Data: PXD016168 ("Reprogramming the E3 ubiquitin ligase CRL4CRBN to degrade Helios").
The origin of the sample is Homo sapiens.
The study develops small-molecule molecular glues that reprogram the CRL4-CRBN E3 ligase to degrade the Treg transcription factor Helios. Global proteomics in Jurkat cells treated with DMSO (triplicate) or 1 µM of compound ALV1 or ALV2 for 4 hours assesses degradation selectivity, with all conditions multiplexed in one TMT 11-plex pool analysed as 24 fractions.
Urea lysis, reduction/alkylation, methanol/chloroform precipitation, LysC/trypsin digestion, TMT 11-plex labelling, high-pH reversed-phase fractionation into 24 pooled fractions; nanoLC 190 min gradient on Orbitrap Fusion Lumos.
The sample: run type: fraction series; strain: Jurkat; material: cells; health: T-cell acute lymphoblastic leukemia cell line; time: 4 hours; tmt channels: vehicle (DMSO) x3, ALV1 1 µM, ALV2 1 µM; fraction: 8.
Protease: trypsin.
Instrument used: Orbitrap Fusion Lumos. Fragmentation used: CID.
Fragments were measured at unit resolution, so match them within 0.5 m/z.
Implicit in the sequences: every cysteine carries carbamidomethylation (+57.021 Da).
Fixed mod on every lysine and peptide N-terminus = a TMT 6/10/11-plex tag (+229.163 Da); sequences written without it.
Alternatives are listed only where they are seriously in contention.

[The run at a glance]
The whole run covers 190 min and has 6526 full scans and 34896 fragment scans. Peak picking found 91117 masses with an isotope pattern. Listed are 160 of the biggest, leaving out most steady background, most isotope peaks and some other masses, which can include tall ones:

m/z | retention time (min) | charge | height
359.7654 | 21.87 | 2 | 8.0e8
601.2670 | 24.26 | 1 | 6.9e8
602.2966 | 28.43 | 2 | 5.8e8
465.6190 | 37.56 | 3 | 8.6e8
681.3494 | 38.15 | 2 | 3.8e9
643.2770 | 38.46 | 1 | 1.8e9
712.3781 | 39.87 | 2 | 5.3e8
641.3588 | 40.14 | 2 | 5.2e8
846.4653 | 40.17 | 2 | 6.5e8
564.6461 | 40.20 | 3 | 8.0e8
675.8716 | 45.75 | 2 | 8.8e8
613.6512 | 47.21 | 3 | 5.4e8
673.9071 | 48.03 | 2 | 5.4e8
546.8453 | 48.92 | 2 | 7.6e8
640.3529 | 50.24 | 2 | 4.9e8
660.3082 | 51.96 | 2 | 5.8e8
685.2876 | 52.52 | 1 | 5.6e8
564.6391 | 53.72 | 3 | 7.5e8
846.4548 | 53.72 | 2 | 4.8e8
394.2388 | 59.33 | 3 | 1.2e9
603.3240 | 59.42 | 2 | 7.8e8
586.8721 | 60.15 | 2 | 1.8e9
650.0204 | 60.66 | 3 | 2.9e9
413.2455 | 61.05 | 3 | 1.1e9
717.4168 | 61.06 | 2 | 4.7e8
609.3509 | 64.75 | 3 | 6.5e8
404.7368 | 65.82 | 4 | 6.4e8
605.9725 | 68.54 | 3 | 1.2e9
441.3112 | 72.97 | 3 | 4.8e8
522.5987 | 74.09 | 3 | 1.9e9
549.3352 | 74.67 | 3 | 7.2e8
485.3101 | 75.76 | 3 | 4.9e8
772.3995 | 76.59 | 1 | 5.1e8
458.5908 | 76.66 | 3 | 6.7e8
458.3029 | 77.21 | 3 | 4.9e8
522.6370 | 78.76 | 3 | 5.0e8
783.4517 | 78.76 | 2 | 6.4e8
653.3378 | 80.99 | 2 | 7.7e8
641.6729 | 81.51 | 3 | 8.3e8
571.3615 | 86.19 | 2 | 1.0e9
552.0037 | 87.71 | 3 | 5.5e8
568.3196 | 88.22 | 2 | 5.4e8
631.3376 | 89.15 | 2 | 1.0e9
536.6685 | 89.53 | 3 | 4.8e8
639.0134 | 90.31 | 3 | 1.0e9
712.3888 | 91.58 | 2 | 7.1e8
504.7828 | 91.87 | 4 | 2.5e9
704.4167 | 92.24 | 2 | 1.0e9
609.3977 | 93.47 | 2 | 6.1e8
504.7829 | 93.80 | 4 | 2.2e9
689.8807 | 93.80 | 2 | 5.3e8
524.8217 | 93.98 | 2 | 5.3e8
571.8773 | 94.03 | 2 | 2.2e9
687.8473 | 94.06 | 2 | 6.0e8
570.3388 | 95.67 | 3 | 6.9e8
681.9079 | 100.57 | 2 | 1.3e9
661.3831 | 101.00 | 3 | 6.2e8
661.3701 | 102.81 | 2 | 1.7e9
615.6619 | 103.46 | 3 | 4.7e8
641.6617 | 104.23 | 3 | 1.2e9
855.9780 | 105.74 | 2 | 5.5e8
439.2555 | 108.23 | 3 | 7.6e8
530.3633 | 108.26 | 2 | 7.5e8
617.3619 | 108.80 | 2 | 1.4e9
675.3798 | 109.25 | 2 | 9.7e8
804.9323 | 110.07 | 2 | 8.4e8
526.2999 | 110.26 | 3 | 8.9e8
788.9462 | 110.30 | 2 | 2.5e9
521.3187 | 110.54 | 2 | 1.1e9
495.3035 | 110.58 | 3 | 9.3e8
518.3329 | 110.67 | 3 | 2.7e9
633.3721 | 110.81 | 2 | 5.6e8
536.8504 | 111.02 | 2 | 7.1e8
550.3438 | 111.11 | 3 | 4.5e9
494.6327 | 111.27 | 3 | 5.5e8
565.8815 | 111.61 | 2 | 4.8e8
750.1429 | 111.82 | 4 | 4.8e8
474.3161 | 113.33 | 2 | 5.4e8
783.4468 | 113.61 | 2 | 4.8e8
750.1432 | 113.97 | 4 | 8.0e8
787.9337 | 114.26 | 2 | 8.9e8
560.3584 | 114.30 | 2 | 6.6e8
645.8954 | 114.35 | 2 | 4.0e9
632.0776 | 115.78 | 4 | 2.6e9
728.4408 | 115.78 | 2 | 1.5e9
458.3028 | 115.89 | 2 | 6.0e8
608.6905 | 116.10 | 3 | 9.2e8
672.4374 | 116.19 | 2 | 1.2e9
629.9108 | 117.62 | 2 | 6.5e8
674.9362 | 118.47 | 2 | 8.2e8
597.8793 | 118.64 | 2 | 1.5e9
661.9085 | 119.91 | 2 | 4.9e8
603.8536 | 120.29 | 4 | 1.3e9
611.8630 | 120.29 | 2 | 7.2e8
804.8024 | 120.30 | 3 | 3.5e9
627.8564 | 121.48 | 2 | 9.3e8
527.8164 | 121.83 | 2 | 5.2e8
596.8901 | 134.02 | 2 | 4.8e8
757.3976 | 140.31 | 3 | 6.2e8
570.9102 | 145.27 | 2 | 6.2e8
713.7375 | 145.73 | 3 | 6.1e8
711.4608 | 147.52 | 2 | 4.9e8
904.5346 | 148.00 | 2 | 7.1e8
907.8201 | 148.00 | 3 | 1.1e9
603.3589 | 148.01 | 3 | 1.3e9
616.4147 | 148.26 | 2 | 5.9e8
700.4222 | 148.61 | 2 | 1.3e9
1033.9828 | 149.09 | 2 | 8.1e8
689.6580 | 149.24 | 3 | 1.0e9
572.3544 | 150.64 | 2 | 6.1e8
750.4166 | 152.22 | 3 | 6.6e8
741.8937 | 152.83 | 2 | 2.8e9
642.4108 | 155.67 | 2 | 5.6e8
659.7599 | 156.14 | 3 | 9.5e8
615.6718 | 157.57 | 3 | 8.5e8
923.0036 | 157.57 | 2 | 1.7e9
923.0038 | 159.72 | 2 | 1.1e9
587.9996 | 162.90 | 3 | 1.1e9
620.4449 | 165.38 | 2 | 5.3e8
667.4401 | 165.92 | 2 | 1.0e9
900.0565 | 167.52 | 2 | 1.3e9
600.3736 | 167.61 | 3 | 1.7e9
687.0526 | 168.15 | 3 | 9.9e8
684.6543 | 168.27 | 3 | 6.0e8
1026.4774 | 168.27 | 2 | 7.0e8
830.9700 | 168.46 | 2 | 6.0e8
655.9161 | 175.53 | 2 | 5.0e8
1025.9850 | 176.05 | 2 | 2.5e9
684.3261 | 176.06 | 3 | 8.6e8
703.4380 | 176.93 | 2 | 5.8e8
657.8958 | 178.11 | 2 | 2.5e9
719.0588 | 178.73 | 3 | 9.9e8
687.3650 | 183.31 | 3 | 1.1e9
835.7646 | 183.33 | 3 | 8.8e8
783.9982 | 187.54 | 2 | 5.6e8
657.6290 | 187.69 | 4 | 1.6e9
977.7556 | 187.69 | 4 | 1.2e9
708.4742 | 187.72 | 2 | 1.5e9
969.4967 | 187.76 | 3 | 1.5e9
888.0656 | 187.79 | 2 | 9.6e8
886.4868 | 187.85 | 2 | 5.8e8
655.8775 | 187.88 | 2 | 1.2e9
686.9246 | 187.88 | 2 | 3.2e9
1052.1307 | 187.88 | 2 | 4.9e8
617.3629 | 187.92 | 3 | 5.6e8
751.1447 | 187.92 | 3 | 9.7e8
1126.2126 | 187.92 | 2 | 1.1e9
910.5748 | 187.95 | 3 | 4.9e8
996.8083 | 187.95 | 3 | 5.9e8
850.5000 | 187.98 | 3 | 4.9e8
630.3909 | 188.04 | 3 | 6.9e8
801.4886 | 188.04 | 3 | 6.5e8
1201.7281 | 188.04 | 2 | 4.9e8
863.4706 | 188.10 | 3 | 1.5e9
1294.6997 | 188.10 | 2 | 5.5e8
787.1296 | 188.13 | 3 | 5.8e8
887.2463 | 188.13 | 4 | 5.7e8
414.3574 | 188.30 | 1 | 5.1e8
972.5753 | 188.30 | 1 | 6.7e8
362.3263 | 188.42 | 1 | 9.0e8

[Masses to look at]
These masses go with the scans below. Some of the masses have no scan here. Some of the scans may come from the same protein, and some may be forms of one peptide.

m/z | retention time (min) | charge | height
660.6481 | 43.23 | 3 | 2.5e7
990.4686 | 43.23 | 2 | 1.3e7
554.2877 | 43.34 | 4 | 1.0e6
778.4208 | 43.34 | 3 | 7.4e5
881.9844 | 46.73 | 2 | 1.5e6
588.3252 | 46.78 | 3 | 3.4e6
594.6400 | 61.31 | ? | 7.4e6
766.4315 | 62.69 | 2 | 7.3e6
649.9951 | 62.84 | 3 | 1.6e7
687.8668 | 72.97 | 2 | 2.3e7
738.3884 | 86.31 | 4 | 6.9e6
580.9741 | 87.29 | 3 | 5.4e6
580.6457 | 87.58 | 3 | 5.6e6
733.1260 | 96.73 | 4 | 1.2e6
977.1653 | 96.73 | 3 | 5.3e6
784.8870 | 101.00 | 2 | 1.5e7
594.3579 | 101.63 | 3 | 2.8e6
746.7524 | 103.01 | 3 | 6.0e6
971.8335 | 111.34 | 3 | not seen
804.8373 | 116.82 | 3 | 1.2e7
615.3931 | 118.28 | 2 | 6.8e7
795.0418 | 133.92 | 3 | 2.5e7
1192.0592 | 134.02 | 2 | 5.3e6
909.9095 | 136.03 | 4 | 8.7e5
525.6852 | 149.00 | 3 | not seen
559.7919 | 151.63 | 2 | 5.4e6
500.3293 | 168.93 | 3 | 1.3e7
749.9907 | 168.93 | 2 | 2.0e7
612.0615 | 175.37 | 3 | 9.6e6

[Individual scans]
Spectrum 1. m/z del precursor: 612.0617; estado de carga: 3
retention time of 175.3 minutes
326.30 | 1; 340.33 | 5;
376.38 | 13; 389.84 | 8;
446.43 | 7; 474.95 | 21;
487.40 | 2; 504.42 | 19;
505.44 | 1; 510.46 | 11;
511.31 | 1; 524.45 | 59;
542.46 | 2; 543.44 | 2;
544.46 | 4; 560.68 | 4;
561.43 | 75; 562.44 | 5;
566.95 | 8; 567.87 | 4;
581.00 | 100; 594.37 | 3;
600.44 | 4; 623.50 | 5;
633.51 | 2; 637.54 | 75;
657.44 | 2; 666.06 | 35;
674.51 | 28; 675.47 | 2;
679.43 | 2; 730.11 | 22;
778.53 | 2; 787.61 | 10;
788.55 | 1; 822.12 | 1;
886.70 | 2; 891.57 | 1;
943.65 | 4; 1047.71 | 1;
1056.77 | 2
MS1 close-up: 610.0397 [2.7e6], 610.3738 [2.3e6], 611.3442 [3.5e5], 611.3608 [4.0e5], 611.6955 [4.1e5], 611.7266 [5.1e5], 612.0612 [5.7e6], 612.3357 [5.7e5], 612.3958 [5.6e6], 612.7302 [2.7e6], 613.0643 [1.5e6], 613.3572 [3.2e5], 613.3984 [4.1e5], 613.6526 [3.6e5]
Matches:
  VNVHVLGVLLGQK 99%
Source protein: Superkiller complex protein 3 (SKIC3, Q6PGP7)
Peak assignments:
- 340.33: b4 2+
- 376.38: y1
- 389.84: b5 2+
- 446.43: b6 2+
- 474.95: b7 2+
- 504.42: y2
- 505.44: y2 13C
- 524.45: b8 2+ or b3-H2O
- 542.46: b3
- 544.46: y3-NH3
- 561.43: y3
- 562.44: y3 13C
- 581.00: b9 2+
- 637.54: b10 2+
- 666.06: b11 2+
- 674.51: y4
- 675.47: y4 13C
- 679.43: b4
- 730.11: b12 2+
- 778.53: b5
- 787.61: y5
- 788.55: y5 13C
- 886.70: y6
- 943.65: y7
- 1047.71: b8
- 1056.77: y8

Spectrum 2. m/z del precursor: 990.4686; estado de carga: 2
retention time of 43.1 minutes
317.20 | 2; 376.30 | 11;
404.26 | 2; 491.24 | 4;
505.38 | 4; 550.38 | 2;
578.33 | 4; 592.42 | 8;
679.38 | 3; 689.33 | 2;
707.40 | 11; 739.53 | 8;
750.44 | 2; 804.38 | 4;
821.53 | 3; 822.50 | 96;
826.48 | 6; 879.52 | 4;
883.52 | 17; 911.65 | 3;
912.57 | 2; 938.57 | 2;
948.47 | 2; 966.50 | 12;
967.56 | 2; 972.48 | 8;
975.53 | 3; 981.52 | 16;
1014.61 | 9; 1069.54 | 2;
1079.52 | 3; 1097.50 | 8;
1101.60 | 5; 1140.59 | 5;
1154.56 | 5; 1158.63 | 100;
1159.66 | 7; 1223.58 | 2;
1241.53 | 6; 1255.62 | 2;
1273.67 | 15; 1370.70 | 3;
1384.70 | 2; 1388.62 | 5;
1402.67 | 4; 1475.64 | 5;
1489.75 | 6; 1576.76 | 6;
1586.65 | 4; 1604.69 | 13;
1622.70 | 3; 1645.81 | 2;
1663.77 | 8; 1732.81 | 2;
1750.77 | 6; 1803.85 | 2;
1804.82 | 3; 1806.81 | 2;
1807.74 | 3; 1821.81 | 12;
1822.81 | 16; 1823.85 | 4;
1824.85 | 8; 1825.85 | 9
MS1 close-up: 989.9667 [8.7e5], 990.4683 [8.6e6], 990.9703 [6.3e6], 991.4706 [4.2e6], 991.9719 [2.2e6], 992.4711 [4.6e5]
Matches:
  SSSSEDGSMGSFSEK 99%
Source protein: ER membrane protein complex subunit 1 (EMC1, Q8N766)
Peak assignments:
- 317.20: b1
- 376.30: y1 or a2
- 404.26: b2
- 491.24: b3
- 505.38: y2
- 550.38: a4
- 578.33: b4
- 592.42: y3
- 679.38: a5
- 689.33: b5-H2O
- 707.40: b5
- 739.53: y4
- 804.38: b6-H2O
- 822.50: b6
- 826.48: y5
- 879.52: b7
- 883.52: y6
- 948.47: b8-H2O
- 966.50: b8
- 967.56: b8 13C
- 981.52: parent-H2O 2+
- 1014.61: y7
- 1079.52: b9-H2O
- 1097.50: b9
- 1101.60: y8
- 1140.59: y9-H2O
- 1154.56: b10
- 1158.63: y9
- 1159.66: y9 13C
- 1223.58: b11-H2O
- 1241.53: b11
- 1255.62: y10-H2O
- 1273.67: y10
- 1370.70: b12-H2O
- 1384.70: y11-H2O
- 1388.62: b12
- 1402.67: y11
- 1475.64: b13
- 1489.75: y12
- 1586.65: b14-H2O
- 1604.69: b14
- 1645.81: y14-H2O
- 1663.77: y14

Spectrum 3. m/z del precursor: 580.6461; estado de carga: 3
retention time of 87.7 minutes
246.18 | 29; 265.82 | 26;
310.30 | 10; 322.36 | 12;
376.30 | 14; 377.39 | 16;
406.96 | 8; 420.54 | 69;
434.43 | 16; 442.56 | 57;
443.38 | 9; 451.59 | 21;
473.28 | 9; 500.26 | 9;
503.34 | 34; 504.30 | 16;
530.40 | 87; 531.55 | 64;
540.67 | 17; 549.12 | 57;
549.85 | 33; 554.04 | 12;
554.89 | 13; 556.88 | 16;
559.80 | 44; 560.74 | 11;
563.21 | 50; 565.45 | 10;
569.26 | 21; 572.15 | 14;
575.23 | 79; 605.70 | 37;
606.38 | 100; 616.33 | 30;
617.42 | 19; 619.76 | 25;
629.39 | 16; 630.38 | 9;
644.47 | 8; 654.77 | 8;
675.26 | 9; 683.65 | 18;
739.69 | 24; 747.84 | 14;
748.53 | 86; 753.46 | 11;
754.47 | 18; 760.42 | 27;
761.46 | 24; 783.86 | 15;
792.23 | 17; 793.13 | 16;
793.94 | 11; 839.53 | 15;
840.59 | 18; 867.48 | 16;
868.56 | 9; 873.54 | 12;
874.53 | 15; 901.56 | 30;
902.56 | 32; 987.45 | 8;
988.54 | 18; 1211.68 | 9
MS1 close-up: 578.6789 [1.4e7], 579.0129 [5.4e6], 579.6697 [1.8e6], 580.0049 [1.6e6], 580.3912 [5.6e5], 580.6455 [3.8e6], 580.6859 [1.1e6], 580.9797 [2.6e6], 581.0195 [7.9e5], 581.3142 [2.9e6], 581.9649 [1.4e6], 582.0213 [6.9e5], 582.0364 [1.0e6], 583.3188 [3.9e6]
Matches:
  NVWMINHLQEAR 99%
Source protein: Palmitoyltransferase ZDHHC17 (ZDHHC17, Q8IUH5)
Peak assignments:
- 246.18: y2
- 377.39: y6 2+
- 434.43: y7 2+
- 503.34: y4
- 554.04: b7-H2O 2+
- 563.21: b7 2+
- 616.33: y5
- 619.76: b8 2+
- 629.39: b3
- 683.65: b9 2+
- 747.84: b10 2+
- 753.46: y6
- 760.42: b4
- 783.86: b11 2+
- 867.48: y7
- 868.56: y7 13C
- 873.54: b5
- 987.45: b6

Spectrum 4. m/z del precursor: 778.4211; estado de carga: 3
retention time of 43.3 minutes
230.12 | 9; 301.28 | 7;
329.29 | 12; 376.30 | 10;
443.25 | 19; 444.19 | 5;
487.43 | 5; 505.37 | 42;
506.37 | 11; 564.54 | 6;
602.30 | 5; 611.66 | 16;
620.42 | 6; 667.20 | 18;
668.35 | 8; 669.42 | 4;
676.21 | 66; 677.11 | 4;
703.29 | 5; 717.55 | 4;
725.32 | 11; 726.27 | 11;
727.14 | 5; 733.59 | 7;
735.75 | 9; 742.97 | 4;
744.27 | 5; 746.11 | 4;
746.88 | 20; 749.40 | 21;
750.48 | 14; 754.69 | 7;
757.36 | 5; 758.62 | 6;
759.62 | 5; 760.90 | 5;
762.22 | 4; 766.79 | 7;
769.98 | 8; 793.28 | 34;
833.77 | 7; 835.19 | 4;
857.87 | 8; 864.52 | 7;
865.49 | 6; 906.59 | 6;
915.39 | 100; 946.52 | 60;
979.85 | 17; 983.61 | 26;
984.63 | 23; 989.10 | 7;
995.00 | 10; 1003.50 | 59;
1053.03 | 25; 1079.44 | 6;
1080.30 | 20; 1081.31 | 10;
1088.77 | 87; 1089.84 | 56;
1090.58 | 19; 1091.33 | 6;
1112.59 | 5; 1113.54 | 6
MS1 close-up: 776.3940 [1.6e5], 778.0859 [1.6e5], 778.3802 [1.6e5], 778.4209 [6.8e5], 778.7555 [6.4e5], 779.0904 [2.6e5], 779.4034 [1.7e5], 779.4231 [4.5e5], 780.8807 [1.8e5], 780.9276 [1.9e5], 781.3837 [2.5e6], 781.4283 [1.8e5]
Matches:
  VNPQISDEKDEDEK 99%
Source protein: DNA (cytosine-5)-methyltransferase 1 (DNMT1, P26358)
Peak assignments:
- 301.28: a1
- 329.29: b1
- 376.30: y1
- 443.25: b2
- 444.19: b2 13C
- 487.43: y2-H2O
- 505.37: y2
- 506.37: y2 13C
- 611.66: y6 2+
- 620.42: y3
- 676.21: y7 2+
- 733.59: y8 2+
- 735.75: b9 2+
- 749.40: y4
- 793.28: b10 2+
- 864.52: y5
- 915.39: b12 2+
- 979.85: b13 2+
- 983.61: b7
- 1003.50: y13 2+
- 1112.59: b8

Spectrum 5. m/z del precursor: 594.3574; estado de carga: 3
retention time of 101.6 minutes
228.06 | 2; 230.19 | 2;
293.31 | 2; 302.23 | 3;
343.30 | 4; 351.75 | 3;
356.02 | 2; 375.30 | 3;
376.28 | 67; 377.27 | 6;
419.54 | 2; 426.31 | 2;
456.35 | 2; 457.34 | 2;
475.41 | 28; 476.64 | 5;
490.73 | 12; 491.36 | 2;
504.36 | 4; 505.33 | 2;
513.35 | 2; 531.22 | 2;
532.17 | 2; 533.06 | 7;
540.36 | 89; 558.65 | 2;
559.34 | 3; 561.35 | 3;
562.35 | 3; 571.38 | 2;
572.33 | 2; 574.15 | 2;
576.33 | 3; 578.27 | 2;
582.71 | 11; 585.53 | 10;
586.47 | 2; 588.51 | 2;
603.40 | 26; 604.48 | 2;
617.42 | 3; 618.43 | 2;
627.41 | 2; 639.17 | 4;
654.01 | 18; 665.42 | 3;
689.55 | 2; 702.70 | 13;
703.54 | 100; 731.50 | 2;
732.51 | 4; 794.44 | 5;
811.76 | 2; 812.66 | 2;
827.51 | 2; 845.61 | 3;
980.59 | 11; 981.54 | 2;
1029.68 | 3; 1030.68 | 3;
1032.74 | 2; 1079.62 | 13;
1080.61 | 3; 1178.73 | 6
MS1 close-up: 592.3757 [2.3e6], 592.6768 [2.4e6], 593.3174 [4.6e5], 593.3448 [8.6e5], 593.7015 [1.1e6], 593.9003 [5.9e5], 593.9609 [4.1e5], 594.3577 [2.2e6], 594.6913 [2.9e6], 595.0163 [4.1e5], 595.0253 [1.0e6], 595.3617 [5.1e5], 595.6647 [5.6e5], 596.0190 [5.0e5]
Matches:
  LGPPAEGEVVQVK 99%
Source protein: Lysine-specific demethylase 4C (KDM4C, Q9H3R0)
Peak assignments:
- 302.23: y3 2+
- 343.30: b1
- 351.75: y4 2+
- 376.28: y1
- 377.27: y1 13C
- 475.41: y2
- 490.73: b8 2+
- 540.36: b9 2+
- 576.33: b4-H2O
- 585.53: y9-H2O 2+ or y3-H2O
- 603.40: y3
- 604.48: y3 13C
- 654.01: b11 2+
- 665.42: b5
- 702.70: y4
- 703.54: b12 2+
- 794.44: b6
- 980.59: b8
- 981.54: b8 13C
- 1079.62: b9
- 1080.61: b9 13C
- 1178.73: b10

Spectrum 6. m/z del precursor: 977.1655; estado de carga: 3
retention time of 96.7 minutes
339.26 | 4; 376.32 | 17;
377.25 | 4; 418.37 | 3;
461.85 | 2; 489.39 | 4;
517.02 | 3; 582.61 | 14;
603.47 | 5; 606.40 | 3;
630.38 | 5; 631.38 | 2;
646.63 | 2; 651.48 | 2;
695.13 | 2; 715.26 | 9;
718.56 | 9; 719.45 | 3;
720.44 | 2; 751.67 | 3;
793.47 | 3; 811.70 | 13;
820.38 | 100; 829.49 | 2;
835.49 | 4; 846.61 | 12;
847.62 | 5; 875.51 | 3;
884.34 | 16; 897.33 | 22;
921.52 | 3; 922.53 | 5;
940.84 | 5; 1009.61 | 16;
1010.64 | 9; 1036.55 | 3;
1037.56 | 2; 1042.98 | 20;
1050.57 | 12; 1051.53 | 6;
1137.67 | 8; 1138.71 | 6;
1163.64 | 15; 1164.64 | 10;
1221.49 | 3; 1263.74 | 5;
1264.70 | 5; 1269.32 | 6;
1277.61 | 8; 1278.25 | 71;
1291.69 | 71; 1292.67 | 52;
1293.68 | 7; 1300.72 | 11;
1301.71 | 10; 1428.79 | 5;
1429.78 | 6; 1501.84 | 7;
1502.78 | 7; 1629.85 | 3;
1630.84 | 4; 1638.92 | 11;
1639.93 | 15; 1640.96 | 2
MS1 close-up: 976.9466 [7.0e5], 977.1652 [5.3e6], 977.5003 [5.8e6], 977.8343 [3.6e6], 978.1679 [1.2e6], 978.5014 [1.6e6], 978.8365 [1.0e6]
Matches:
  M(ox)TQNDSQLQPIQYQYQDNIK 99%
Source protein: Chromosome-associated kinesin KIF4A (KIF4A, O95239)
Peak assignments:
- 376.32: y1
- 489.39: y2
- 582.61: b8 2+
- 603.47: y3
- 606.40: b3
- 695.13: b10 2+
- 715.26: y9 2+
- 718.56: y4
- 719.45: y4 13C
- 720.44: b4
- 751.67: b11 2+
- 820.38: y11 2+
- 829.49: y5-NH3
- 835.49: b5
- 846.61: y5
- 847.62: y5 13C
- 884.34: y12 2+
- 897.33: b13 2+
- 922.53: b6
- 940.84: y13 2+
- 1009.61: y6
- 1010.64: y6 13C
- 1042.98: b15 2+
- 1050.57: b7
- 1051.53: b7 13C
- 1137.67: y7
- 1138.71: y7 13C
- 1163.64: b8
- 1164.64: b8 13C
- 1277.61: b19 2+ or y19 2+
- 1291.69: b9
- 1292.67: b9 13C
- 1300.72: y8
- 1301.71: y8 13C
- 1428.79: y9
- 1429.78: y9 13C
- 1501.84: b11
- 1502.78: b11 13C
- 1629.85: b12
- 1630.84: b12 13C
- 1638.92: y11

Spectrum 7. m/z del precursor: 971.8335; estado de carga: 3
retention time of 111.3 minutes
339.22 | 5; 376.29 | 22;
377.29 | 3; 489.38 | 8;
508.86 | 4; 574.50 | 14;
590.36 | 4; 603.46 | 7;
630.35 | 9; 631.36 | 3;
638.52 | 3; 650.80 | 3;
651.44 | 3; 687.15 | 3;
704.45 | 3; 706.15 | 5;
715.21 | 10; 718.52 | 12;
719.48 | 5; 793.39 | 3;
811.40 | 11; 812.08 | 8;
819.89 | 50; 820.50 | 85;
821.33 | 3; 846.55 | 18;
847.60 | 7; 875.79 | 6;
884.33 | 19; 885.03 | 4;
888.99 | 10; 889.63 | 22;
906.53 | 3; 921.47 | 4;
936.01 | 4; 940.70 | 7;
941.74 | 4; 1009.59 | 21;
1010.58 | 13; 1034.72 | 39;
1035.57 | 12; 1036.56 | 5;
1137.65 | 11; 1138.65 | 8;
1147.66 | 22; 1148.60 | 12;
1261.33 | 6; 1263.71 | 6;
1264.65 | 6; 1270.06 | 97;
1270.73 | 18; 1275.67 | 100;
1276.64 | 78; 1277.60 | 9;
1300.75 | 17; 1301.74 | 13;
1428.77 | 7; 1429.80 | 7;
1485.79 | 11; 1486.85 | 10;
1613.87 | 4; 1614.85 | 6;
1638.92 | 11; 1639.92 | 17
Compared with scan 6, the neutral mass is about 16.00 Da lighter. Recurring here: that scan's y7, y8, y9, y9 2+, y11, y11 2+, y12 2+ and y13 2+. Moved by the same mass, divided by the ion's charge: that scan's b3 to 590.36, b4 to 704.45, b6 to 906.53, b8 to 1147.66, b8 2+ to 574.50.
Matches:
  MTQNDSQLQPIQYQYQDNIK 99%
Source protein: Chromosome-associated kinesin KIF4A (KIF4A, O95239)
Peak assignments:
- 376.29: y1
- 377.29: y1 13C
- 489.38: y2
- 574.50: b8 2+
- 590.36: b3
- 603.46: y3
- 650.80: y8 2+
- 687.15: b10 2+
- 704.45: b4
- 715.21: y9 2+
- 718.52: y4
- 719.48: y4 13C
- 819.89: y11 2+
- 846.55: y5
- 847.60: y5 13C
- 884.33: y12 2+
- 888.99: b13 2+
- 906.53: b6
- 940.70: y13 2+
- 1009.59: y6
- 1010.58: y6 13C
- 1034.72: b15 2+
- 1137.65: y7
- 1138.65: y7 13C
- 1147.66: b8
- 1148.60: b8 13C
- 1270.06: b19 2+
- 1275.67: b9
- 1276.64: b9 13C
- 1300.75: y8
- 1301.74: y8 13C
- 1428.77: y9
- 1429.80: y9 13C
- 1485.79: b11
- 1486.85: b11 13C
- 1613.87: b12
- 1638.92: y11

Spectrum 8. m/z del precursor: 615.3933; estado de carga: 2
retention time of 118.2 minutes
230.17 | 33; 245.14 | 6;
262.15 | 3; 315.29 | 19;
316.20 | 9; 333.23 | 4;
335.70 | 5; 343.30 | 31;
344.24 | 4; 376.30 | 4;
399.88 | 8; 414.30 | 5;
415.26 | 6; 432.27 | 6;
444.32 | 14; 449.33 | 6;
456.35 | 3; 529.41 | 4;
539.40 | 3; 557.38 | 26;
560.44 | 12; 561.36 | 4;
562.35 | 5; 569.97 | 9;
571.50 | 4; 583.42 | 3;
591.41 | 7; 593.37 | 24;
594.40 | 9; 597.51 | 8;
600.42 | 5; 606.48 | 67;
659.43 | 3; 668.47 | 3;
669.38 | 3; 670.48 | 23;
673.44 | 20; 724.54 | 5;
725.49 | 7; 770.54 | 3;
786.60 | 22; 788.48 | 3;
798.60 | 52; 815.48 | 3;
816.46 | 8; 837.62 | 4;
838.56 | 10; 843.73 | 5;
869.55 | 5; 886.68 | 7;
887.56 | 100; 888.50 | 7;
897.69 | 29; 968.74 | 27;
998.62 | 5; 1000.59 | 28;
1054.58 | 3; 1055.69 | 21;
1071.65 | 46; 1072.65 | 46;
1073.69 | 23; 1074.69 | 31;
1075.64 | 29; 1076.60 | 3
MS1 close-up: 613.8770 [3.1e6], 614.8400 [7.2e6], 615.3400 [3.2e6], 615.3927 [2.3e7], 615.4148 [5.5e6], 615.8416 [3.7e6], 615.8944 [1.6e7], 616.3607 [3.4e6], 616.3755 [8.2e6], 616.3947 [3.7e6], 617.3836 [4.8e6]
Matches:
  LTLLQVASR 99%
Source protein: Chromosome-associated kinesin KIF4A (KIF4A, O95239)
Peak assignments:
- 245.14: y2-NH3
- 262.15: y2
- 315.29: a1
- 333.23: y3
- 343.30: b1
- 414.30: y4-H2O
- 415.26: y4-NH3
- 432.27: y4
- 444.32: b2
- 529.41: a3
- 539.40: b3-H2O
- 557.38: b3
- 560.44: y5
- 561.36: y5 13C
- 606.48: parent-H2O 2+
- 670.48: b4
- 673.44: y6
- 770.54: a5
- 786.60: y7
- 798.60: b5
- 887.56: y8
- 888.50: y8 13C
- 897.69: b6
- 968.74: b7
- 1055.69: b8

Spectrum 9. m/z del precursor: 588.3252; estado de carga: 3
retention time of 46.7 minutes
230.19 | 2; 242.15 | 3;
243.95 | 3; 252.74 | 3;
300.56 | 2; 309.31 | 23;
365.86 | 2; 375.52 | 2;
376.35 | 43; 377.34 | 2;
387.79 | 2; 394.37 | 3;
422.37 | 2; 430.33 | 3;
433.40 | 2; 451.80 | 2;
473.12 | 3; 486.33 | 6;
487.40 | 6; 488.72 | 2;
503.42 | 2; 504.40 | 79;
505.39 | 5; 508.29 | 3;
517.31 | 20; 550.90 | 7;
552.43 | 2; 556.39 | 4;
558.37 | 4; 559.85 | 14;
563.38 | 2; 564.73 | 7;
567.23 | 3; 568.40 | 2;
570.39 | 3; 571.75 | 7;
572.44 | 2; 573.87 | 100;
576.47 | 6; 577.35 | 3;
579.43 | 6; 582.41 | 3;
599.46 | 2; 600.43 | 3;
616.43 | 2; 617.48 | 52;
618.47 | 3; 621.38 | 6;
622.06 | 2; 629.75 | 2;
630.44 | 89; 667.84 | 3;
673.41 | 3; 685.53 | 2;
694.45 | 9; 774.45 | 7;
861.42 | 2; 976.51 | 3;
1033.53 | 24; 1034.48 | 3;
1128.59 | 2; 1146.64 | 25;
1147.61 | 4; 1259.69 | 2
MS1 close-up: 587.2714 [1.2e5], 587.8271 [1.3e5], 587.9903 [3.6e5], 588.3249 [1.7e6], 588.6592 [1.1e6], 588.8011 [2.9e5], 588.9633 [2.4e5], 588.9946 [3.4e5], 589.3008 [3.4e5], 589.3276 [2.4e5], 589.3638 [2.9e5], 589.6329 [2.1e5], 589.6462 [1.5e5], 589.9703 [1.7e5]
Matches:
  EAQDTSDGIIQK 99%
Source protein: Cyclic AMP-dependent transcription factor ATF-6 alpha (ATF6, P18850)
Peak assignments:
- 252.74: y2 2+
- 309.31: y3 2+
- 376.35: y1
- 377.34: y1 13C
- 394.37: y5 2+
- 422.37: b6-H2O 2+
- 430.33: b2
- 487.40: y2-NH3
- 504.40: y2
- 505.39: y2 13C
- 508.29: b8-H2O 2+
- 517.31: b8 2+
- 558.37: b3
- 573.87: b9 2+
- 600.43: y3-NH3
- 617.48: y3
- 618.47: y3 13C
- 621.38: b10-H2O 2+
- 630.44: b10 2+
- 673.41: b4
- 685.53: b11-H2O 2+
- 774.45: b5
- 861.42: b6
- 976.51: b7
- 1033.53: b8
- 1034.48: b8 13C
- 1128.59: b9-H2O
- 1146.64: b9
- 1147.61: b9 13C
- 1259.69: b10

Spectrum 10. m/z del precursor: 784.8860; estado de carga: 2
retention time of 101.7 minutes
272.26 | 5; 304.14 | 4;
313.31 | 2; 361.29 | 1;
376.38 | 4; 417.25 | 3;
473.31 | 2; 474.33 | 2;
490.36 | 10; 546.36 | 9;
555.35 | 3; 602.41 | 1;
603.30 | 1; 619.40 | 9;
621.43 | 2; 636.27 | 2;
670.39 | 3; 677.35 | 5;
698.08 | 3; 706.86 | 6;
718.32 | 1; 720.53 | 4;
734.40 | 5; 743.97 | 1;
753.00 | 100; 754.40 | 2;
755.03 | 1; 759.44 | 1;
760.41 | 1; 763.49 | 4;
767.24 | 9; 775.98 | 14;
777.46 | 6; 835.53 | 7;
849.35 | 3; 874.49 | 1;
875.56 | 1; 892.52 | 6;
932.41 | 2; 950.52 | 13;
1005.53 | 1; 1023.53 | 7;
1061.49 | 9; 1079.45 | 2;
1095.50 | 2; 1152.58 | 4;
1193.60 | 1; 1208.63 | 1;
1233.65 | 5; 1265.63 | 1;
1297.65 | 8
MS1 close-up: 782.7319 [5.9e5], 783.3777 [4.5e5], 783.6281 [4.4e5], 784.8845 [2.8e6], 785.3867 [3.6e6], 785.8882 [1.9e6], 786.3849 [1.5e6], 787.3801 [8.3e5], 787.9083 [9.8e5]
Matches:
  MLFVDDM(ox)AEPR 99%
Source protein: Cell cycle and apoptosis regulator protein 2 (CCAR2, Q8N163)
Peak assignments:
- 272.26: y2
- 361.29: b1
- 619.40: y5
- 621.43: b3
- 720.53: b4
- 734.40: y6
- 775.98: parent-H2O 2+
- 835.53: b5
- 849.35: y7
- 932.41: b6-H2O
- 950.52: b6
- 1297.65: b9

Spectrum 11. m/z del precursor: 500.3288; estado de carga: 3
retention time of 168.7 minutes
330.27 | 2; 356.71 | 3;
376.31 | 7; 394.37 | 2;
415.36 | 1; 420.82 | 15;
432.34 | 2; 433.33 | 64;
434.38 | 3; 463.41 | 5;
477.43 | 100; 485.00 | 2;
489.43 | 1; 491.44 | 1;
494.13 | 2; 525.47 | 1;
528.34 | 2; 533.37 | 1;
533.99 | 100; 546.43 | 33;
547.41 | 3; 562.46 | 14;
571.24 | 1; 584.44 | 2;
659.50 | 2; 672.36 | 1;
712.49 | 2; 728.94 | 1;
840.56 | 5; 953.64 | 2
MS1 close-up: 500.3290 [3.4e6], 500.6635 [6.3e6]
Matches:
  VAAIQQILGK 99%
Source protein: Superkiller complex protein 3 (SKIC3, Q6PGP7)
Peak assignments:
- 356.71: b5 2+
- 376.31: y1
- 420.82: b6 2+
- 433.33: y2
- 434.38: y2 13C
- 477.43: b7 2+
- 533.99: b8 2+
- 546.43: y3
- 547.41: y3 13C
- 562.46: b9 2+
- 659.50: y4
- 712.49: b5
- 840.56: b6
- 953.64: b7

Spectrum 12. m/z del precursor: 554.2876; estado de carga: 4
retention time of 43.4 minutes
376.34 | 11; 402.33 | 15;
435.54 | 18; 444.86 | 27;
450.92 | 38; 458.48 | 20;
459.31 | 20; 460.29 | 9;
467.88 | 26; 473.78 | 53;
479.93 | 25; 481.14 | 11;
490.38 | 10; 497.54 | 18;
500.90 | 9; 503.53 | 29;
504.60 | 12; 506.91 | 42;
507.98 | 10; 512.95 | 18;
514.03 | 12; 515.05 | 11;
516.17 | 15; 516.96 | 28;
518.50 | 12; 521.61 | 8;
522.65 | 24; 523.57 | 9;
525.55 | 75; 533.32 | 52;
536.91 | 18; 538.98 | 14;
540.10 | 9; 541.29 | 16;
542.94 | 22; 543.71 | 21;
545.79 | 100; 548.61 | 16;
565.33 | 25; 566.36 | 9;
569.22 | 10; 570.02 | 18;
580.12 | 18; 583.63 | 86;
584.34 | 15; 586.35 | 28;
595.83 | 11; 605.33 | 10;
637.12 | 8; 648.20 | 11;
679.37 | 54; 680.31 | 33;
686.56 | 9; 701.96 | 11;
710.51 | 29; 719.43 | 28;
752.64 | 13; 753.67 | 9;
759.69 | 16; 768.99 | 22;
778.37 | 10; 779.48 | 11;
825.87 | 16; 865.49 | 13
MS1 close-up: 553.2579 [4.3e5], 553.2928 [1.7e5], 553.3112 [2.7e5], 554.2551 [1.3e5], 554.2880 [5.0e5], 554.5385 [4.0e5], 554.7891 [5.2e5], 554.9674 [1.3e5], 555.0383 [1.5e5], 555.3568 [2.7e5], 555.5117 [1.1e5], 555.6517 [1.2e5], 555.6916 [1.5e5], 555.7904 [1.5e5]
Matches:
  NDGYVHIHPSSVNYQVR 99%
Source protein: Putative ATP-dependent RNA helicase DHX57 (DHX57, Q6P158)
Peak assignments:
- 402.33: y3
- 450.92: b10 3+
- 459.31: b2
- 525.55: y9 2+
- 565.33: y4
- 566.36: y4 13C
- 583.63: b8 2+
- 679.37: y5 or b4
- 778.37: y6 or b5
- 865.49: y7

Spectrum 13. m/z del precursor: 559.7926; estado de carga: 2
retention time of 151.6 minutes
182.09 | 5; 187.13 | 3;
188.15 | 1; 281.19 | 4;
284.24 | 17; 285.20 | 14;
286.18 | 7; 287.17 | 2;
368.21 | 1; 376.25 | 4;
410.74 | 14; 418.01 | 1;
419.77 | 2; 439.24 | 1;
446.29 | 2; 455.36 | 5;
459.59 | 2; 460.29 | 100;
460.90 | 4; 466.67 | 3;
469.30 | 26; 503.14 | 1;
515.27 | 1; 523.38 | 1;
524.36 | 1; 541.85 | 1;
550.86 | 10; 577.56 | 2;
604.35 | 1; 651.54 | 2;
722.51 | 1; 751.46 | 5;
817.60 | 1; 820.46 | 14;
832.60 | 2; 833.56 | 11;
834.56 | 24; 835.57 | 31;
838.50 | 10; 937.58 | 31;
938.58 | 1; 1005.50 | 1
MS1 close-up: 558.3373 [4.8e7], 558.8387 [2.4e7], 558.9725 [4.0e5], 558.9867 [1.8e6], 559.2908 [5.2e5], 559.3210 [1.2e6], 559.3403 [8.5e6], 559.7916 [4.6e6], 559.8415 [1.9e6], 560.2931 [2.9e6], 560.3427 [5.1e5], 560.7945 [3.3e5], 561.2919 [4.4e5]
Matches:
  LTCFSVY 98%
Source protein: DNA (cytosine-5)-methyltransferase 1 (DNMT1, P26358)
Peak assignments:
- 182.09: y1
- 281.19: y2
- 368.21: y3
- 550.86: parent-H2O 2+
- 751.46: b4
- 820.46: b5-H2O
- 838.50: b5
- 937.58: b6
- 938.58: b6 13C

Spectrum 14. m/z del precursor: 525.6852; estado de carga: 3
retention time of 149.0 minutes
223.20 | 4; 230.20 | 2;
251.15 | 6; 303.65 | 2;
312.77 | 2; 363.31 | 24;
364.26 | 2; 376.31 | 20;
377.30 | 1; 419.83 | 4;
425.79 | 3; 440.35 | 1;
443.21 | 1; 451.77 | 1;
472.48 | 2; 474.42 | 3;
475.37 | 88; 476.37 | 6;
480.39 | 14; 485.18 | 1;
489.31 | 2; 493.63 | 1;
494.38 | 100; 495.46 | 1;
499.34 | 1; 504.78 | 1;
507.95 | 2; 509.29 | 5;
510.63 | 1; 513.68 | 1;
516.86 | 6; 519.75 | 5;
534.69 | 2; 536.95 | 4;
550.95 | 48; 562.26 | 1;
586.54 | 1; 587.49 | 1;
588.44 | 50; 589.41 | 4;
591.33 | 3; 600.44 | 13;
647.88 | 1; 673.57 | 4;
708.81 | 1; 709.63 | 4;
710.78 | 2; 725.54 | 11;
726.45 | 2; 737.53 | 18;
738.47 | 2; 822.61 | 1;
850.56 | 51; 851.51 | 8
Matches:
  PLSPILHIVK 99%
Source protein: Protein transport protein Sec24B (SEC24B, O95487)
Peak assignments:
- 363.31: y4 2+
- 376.31: y1
- 377.30: y1 13C
- 419.83: y5 2+
- 425.79: b6 2+
- 475.37: y2
- 494.38: b7 2+
- 509.29: b3-H2O
- 519.75: parent-H2O 3+
- 550.95: b8 2+
- 588.44: y3
- 589.41: y3 13C
- 600.44: b9 2+
- 725.54: y4
- 726.45: y4 13C
- 737.53: b5
- 738.47: b5 13C
- 850.56: b6
- 851.51: b6 13C

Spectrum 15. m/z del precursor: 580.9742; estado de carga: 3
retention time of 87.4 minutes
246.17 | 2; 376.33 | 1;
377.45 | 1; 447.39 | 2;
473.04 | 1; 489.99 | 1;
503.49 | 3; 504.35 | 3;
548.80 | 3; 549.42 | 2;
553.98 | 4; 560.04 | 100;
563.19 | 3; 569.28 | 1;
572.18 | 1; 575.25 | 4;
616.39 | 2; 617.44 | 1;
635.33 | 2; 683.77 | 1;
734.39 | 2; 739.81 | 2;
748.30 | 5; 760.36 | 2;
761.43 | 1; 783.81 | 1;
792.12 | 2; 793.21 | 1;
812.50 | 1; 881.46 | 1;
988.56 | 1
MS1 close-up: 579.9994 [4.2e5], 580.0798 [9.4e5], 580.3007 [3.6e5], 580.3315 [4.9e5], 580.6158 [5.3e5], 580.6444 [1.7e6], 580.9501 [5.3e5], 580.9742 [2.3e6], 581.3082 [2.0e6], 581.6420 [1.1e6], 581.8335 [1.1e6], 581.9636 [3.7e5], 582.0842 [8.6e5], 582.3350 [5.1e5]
Matches:
  NVWMIN(deam)HLQEAR 45%
  N(deam)VWMINHLQEAR 40%
  something else 15%
Source protein: Palmitoyltransferase ZDHHC17 (ZDHHC17, Q8IUH5)
Peak assignments (top candidate):
- 503.49: y4
- 563.19: b7 2+
- 575.25: parent-H2O 3+
- 748.30: b10 2+
- 988.56: b6

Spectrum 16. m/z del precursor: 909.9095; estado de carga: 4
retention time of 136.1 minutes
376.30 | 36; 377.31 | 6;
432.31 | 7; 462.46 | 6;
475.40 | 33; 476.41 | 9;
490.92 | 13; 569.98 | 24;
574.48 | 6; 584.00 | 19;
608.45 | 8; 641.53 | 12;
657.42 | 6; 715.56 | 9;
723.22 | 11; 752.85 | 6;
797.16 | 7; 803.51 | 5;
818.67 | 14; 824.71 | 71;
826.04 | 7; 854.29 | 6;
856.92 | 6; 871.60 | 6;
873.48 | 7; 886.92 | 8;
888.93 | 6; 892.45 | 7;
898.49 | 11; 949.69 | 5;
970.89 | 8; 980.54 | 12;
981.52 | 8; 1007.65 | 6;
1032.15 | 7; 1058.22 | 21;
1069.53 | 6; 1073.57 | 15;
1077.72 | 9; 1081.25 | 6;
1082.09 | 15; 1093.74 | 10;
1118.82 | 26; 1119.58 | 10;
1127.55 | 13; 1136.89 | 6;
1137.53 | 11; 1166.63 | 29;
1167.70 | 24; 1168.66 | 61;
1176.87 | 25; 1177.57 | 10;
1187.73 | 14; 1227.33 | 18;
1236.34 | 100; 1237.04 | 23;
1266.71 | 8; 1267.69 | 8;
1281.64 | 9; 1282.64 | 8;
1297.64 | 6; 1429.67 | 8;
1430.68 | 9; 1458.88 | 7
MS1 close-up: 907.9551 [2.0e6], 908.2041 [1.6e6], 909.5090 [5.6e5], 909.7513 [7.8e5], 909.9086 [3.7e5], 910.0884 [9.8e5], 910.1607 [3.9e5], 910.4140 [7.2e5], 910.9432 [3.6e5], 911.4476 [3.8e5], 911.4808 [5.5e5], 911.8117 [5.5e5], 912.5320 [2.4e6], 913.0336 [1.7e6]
Matches:
  HQLWEGWPTSATDDSM(ox)CLAESGLSYPCHR 90%
Source protein: FAS-associated factor 1 (FAF1, Q9UNN5)
Peak assignments:
- 462.46: b5 2+
- 490.92: b6 2+
- 584.00: b7 2+
- 608.45: b3
- 824.71: y22 3+
- 892.45: y15 2+
- 970.89: b15 2+
- 980.54: b6
- 981.52: b6 13C
- 1007.65: y17 2+
- 1058.22: y18 2+
- 1093.74: y19 2+
- 1136.89: y20 2+
- 1166.63: b7
- 1167.70: b7 13C
- 1187.73: y21 2+
- 1236.34: y22 2+

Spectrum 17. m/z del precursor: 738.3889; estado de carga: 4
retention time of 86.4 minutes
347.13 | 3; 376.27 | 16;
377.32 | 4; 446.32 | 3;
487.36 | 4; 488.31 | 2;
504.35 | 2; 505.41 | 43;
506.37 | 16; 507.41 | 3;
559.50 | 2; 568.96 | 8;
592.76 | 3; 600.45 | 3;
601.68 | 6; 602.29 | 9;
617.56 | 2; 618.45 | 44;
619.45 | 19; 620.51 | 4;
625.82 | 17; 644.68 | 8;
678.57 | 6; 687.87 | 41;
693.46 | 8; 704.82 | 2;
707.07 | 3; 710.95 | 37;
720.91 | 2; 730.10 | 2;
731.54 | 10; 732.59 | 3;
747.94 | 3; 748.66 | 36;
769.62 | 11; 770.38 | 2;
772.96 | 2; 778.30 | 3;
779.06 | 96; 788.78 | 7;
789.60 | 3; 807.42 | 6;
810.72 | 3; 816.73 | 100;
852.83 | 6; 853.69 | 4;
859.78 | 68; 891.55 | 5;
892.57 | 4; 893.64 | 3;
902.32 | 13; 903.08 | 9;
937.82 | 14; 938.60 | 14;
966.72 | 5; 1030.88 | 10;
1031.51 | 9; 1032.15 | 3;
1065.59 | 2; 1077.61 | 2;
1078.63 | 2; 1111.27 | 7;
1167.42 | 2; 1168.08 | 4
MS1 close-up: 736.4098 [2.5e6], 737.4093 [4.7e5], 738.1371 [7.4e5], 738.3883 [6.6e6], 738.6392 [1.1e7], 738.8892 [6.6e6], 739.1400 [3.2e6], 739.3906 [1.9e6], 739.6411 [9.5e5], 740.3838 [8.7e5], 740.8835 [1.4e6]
Matches:
  VAGITGVCHHAQDQVAGECIIEK 99%
Source protein: Serine/threonine-protein kinase Nek4 (NEK4, P51957)
Peak assignments:
- 376.27: y1
- 377.32: y1 13C
- 446.32: y5 2+
- 487.36: y2-H2O
- 488.31: y2-H2O 13C
- 505.41: y2
- 506.37: y2 13C
- 600.45: y3-H2O
- 618.45: y3
- 619.45: y3 13C
- 644.68: b17 3+
- 731.54: y4
- 732.59: y4 13C
- 891.55: y5
- 902.32: b15 2+
- 937.82: b16 2+
- 1030.88: b18 2+
- 1077.61: y7

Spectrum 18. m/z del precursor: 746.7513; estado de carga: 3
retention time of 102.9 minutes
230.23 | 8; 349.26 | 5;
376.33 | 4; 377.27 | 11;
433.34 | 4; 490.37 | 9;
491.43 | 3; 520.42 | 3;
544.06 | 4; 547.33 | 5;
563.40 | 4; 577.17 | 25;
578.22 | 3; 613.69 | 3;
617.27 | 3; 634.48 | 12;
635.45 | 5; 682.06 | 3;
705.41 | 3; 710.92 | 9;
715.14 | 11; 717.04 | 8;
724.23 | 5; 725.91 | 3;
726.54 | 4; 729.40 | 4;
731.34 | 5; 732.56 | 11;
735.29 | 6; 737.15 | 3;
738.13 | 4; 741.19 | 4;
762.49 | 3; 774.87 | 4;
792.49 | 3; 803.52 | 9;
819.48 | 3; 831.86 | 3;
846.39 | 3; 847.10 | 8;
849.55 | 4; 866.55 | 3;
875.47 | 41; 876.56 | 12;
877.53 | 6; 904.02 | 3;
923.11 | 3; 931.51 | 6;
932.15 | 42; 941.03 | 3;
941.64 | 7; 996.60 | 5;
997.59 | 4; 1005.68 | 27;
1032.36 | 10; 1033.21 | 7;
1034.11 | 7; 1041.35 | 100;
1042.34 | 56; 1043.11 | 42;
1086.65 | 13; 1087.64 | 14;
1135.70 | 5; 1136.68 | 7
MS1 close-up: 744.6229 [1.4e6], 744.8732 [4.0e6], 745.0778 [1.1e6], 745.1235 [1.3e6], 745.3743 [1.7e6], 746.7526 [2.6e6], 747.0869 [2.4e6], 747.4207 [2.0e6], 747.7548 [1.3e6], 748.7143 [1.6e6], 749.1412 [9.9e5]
Matches:
  FLGSGTGFRPIGGGAGGSGK 99%
Source protein: Exostosin-like 3 (EXTL3, O43909)
Peak assignments:
- 349.26: a1
- 376.33: y1
- 377.27: b1
- 433.34: y2
- 490.37: b2
- 491.43: b2 13C
- 520.42: y3
- 544.06: y11 2+
- 547.33: b3
- 577.17: b9 2+
- 634.48: y5 or b4
- 682.06: b11 2+
- 705.41: y6
- 715.14: y14-H2O 2+
- 762.49: y7
- 792.49: b6
- 819.48: y8
- 849.55: b7
- 876.56: y9
- 877.53: y9 13C
- 931.51: y19 2+
- 932.15: b19 2+
- 996.60: b8
- 997.59: b8 13C
- 1086.65: y11
- 1135.70: b9-NH3

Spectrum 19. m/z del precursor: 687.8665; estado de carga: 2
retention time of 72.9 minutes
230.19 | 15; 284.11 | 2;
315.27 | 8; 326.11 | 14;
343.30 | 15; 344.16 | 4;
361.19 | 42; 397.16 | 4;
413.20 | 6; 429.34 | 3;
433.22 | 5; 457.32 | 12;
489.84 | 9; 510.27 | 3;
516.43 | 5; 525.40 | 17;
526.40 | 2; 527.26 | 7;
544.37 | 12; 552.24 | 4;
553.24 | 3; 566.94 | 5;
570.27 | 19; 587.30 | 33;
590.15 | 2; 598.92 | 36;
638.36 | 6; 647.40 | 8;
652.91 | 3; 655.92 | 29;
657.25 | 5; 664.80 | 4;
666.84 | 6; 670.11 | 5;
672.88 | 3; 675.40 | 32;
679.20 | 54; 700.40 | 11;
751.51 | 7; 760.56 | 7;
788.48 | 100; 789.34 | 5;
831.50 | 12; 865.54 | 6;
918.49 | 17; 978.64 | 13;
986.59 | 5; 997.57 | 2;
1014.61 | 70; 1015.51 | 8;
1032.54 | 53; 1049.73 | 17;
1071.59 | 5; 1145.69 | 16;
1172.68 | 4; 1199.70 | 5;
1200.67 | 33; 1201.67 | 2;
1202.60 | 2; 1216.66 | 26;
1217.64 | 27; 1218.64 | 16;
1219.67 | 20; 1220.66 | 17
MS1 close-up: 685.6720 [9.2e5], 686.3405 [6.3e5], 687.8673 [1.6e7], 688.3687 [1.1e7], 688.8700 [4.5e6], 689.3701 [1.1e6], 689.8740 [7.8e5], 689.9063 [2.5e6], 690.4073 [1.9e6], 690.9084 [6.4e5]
Matches:
  LNSMLPEGER 99%
Source protein: BLOC-1-related complex subunit 5 (BORCS5, Q969J3)
Peak assignments:
- 315.27: a1
- 343.30: b1
- 361.19: y3
- 429.34: a2
- 457.32: b2
- 516.43: a3
- 527.26: b3-NH3
- 544.37: b3
- 570.27: y5-NH3
- 587.30: y5
- 647.40: a4
- 657.25: b4-H2O
- 675.40: b4
- 679.20: parent-H2O 2+
- 700.40: y6
- 760.56: a5
- 788.48: b5
- 789.34: b5 13C
- 831.50: y7
- 918.49: y8
- 986.59: a7
- 997.57: b7-NH3
- 1014.61: b7
- 1032.54: y9
- 1071.59: b8
- 1172.68: a9
- 1200.67: b9
- 1201.67: b9 13C

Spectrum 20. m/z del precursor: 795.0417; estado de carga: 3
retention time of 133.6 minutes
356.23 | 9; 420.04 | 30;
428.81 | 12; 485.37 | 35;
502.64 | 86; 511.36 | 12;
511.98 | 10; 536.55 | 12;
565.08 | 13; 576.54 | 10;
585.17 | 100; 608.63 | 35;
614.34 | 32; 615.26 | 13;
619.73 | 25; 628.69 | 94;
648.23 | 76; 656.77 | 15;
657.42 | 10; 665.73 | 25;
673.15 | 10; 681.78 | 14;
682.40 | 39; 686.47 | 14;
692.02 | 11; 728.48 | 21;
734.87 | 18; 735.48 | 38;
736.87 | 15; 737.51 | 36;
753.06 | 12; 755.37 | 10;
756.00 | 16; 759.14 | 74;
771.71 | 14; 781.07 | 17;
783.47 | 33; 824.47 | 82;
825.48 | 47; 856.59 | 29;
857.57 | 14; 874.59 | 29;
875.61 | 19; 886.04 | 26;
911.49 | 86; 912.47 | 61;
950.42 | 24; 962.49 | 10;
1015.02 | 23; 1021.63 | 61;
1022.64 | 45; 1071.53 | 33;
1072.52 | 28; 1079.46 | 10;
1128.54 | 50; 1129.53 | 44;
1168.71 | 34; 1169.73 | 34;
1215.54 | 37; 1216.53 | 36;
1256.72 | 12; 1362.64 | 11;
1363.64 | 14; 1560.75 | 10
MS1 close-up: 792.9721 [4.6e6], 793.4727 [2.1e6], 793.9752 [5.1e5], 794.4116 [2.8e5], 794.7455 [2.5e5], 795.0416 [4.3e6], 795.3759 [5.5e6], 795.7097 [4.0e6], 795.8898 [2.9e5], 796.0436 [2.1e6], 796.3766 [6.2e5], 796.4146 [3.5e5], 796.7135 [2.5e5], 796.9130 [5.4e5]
Matches:
  ALASNTSFFSGCSPIEEEAH 99%
Source protein: Chromosome-associated kinesin KIF4A (KIF4A, O95239) (or a close relative)
Peak assignments:
- 356.23: y3
- 485.37: b3 or y4
- 511.36: b8 2+
- 536.55: y9 2+
- 565.08: y10 2+
- 608.63: y11 2+
- 614.34: y5
- 615.26: y5 13C
- 628.69: b10 2+
- 656.77: b11 2+
- 681.78: y12 2+
- 686.47: b5
- 736.87: b12 2+
- 755.37: y13 2+
- 771.71: b13-H2O 2+
- 824.47: y7
- 825.48: y7 13C
- 856.59: b7-H2O
- 874.59: b7
- 875.61: b7 13C
- 911.49: y8
- 912.47: y8 13C
- 1021.63: b8
- 1022.64: b8 13C
- 1071.53: y9
- 1072.52: y9 13C
- 1079.46: b18 2+
- 1128.54: y10
- 1129.53: y10 13C
- 1168.71: b9
- 1215.54: y11
- 1362.64: y12

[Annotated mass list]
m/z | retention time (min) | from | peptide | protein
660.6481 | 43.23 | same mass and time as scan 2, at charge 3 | SSSSEDGSMGSFSEK | EMC1
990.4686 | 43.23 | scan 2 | SSSSEDGSMGSFSEK | EMC1
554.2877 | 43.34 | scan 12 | NDGYVHIHPSSVNYQVR | DHX57
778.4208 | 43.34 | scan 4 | VNPQISDEKDEDEK | DNMT1
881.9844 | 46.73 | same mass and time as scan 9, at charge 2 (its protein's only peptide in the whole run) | EAQDTSDGIIQK | ATF6 (rests on one peptide)
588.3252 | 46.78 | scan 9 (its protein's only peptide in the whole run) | EAQDTSDGIIQK | ATF6 (rests on one peptide)
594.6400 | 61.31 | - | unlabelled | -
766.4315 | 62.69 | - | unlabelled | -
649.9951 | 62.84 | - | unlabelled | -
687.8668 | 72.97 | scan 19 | LNSMLPEGER | BORCS5
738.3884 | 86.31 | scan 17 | VAGITGVCHHAQDQVAGECIIEK | NEK4
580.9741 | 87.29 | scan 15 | NVWMIN(deam)HLQEAR (site uncertain) | ZDHHC17
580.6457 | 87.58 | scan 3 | NVWMINHLQEAR | ZDHHC17
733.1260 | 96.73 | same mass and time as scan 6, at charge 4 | M(ox)TQNDSQLQPIQYQYQDNIK | KIF4A
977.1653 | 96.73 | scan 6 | M(ox)TQNDSQLQPIQYQYQDNIK | KIF4A
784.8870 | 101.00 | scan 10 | MLFVDDM(ox)AEPR | CCAR2
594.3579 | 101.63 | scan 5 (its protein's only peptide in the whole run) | LGPPAEGEVVQVK | KDM4C (rests on one peptide)
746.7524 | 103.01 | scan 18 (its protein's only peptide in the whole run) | FLGSGTGFRPIGGGAGGSGK | EXTL3 (rests on one peptide)
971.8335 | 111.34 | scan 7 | MTQNDSQLQPIQYQYQDNIK | KIF4A
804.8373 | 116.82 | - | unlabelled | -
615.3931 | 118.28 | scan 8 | LTLLQVASR | KIF4A
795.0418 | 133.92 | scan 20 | ALASNTSFFSGCSPIEEEAH | KIF4A (or a close relative)
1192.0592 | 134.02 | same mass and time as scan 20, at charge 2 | ALASNTSFFSGCSPIEEEAH | KIF4A (or a close relative)
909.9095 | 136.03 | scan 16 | HQLWEGWPTSATDDSM(ox)CLAESGLSYPCHR | FAF1
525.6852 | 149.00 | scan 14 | PLSPILHIVK | SEC24B
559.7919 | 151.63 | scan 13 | LTCFSVY | DNMT1
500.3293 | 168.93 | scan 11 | VAAIQQILGK | SKIC3
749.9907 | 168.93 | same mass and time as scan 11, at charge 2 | VAAIQQILGK | SKIC3
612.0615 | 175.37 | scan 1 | VNVHVLGVLLGQK | SKIC3

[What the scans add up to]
- Scans 1 and 11: 2 peptides of Superkiller complex protein 3 (SKIC3, Q6PGP7). These scans cover residues 638-647 and 735-747 of its 1564 residues.
- Scans 4 and 13: 2 peptides of DNA (cytosine-5)-methyltransferase 1 (DNMT1, P26358). These scans cover residues 307-320 and 407-413 of its 1616 residues.
- Scans 6, 7, 8 and 20: 3 peptides of Chromosome-associated kinesin KIF4A (KIF4A, O95239). These scans cover residues 543-562, 994-1002 and 1213-1232 of its 1232 residues. 1 of the peptides could also come from a close relative.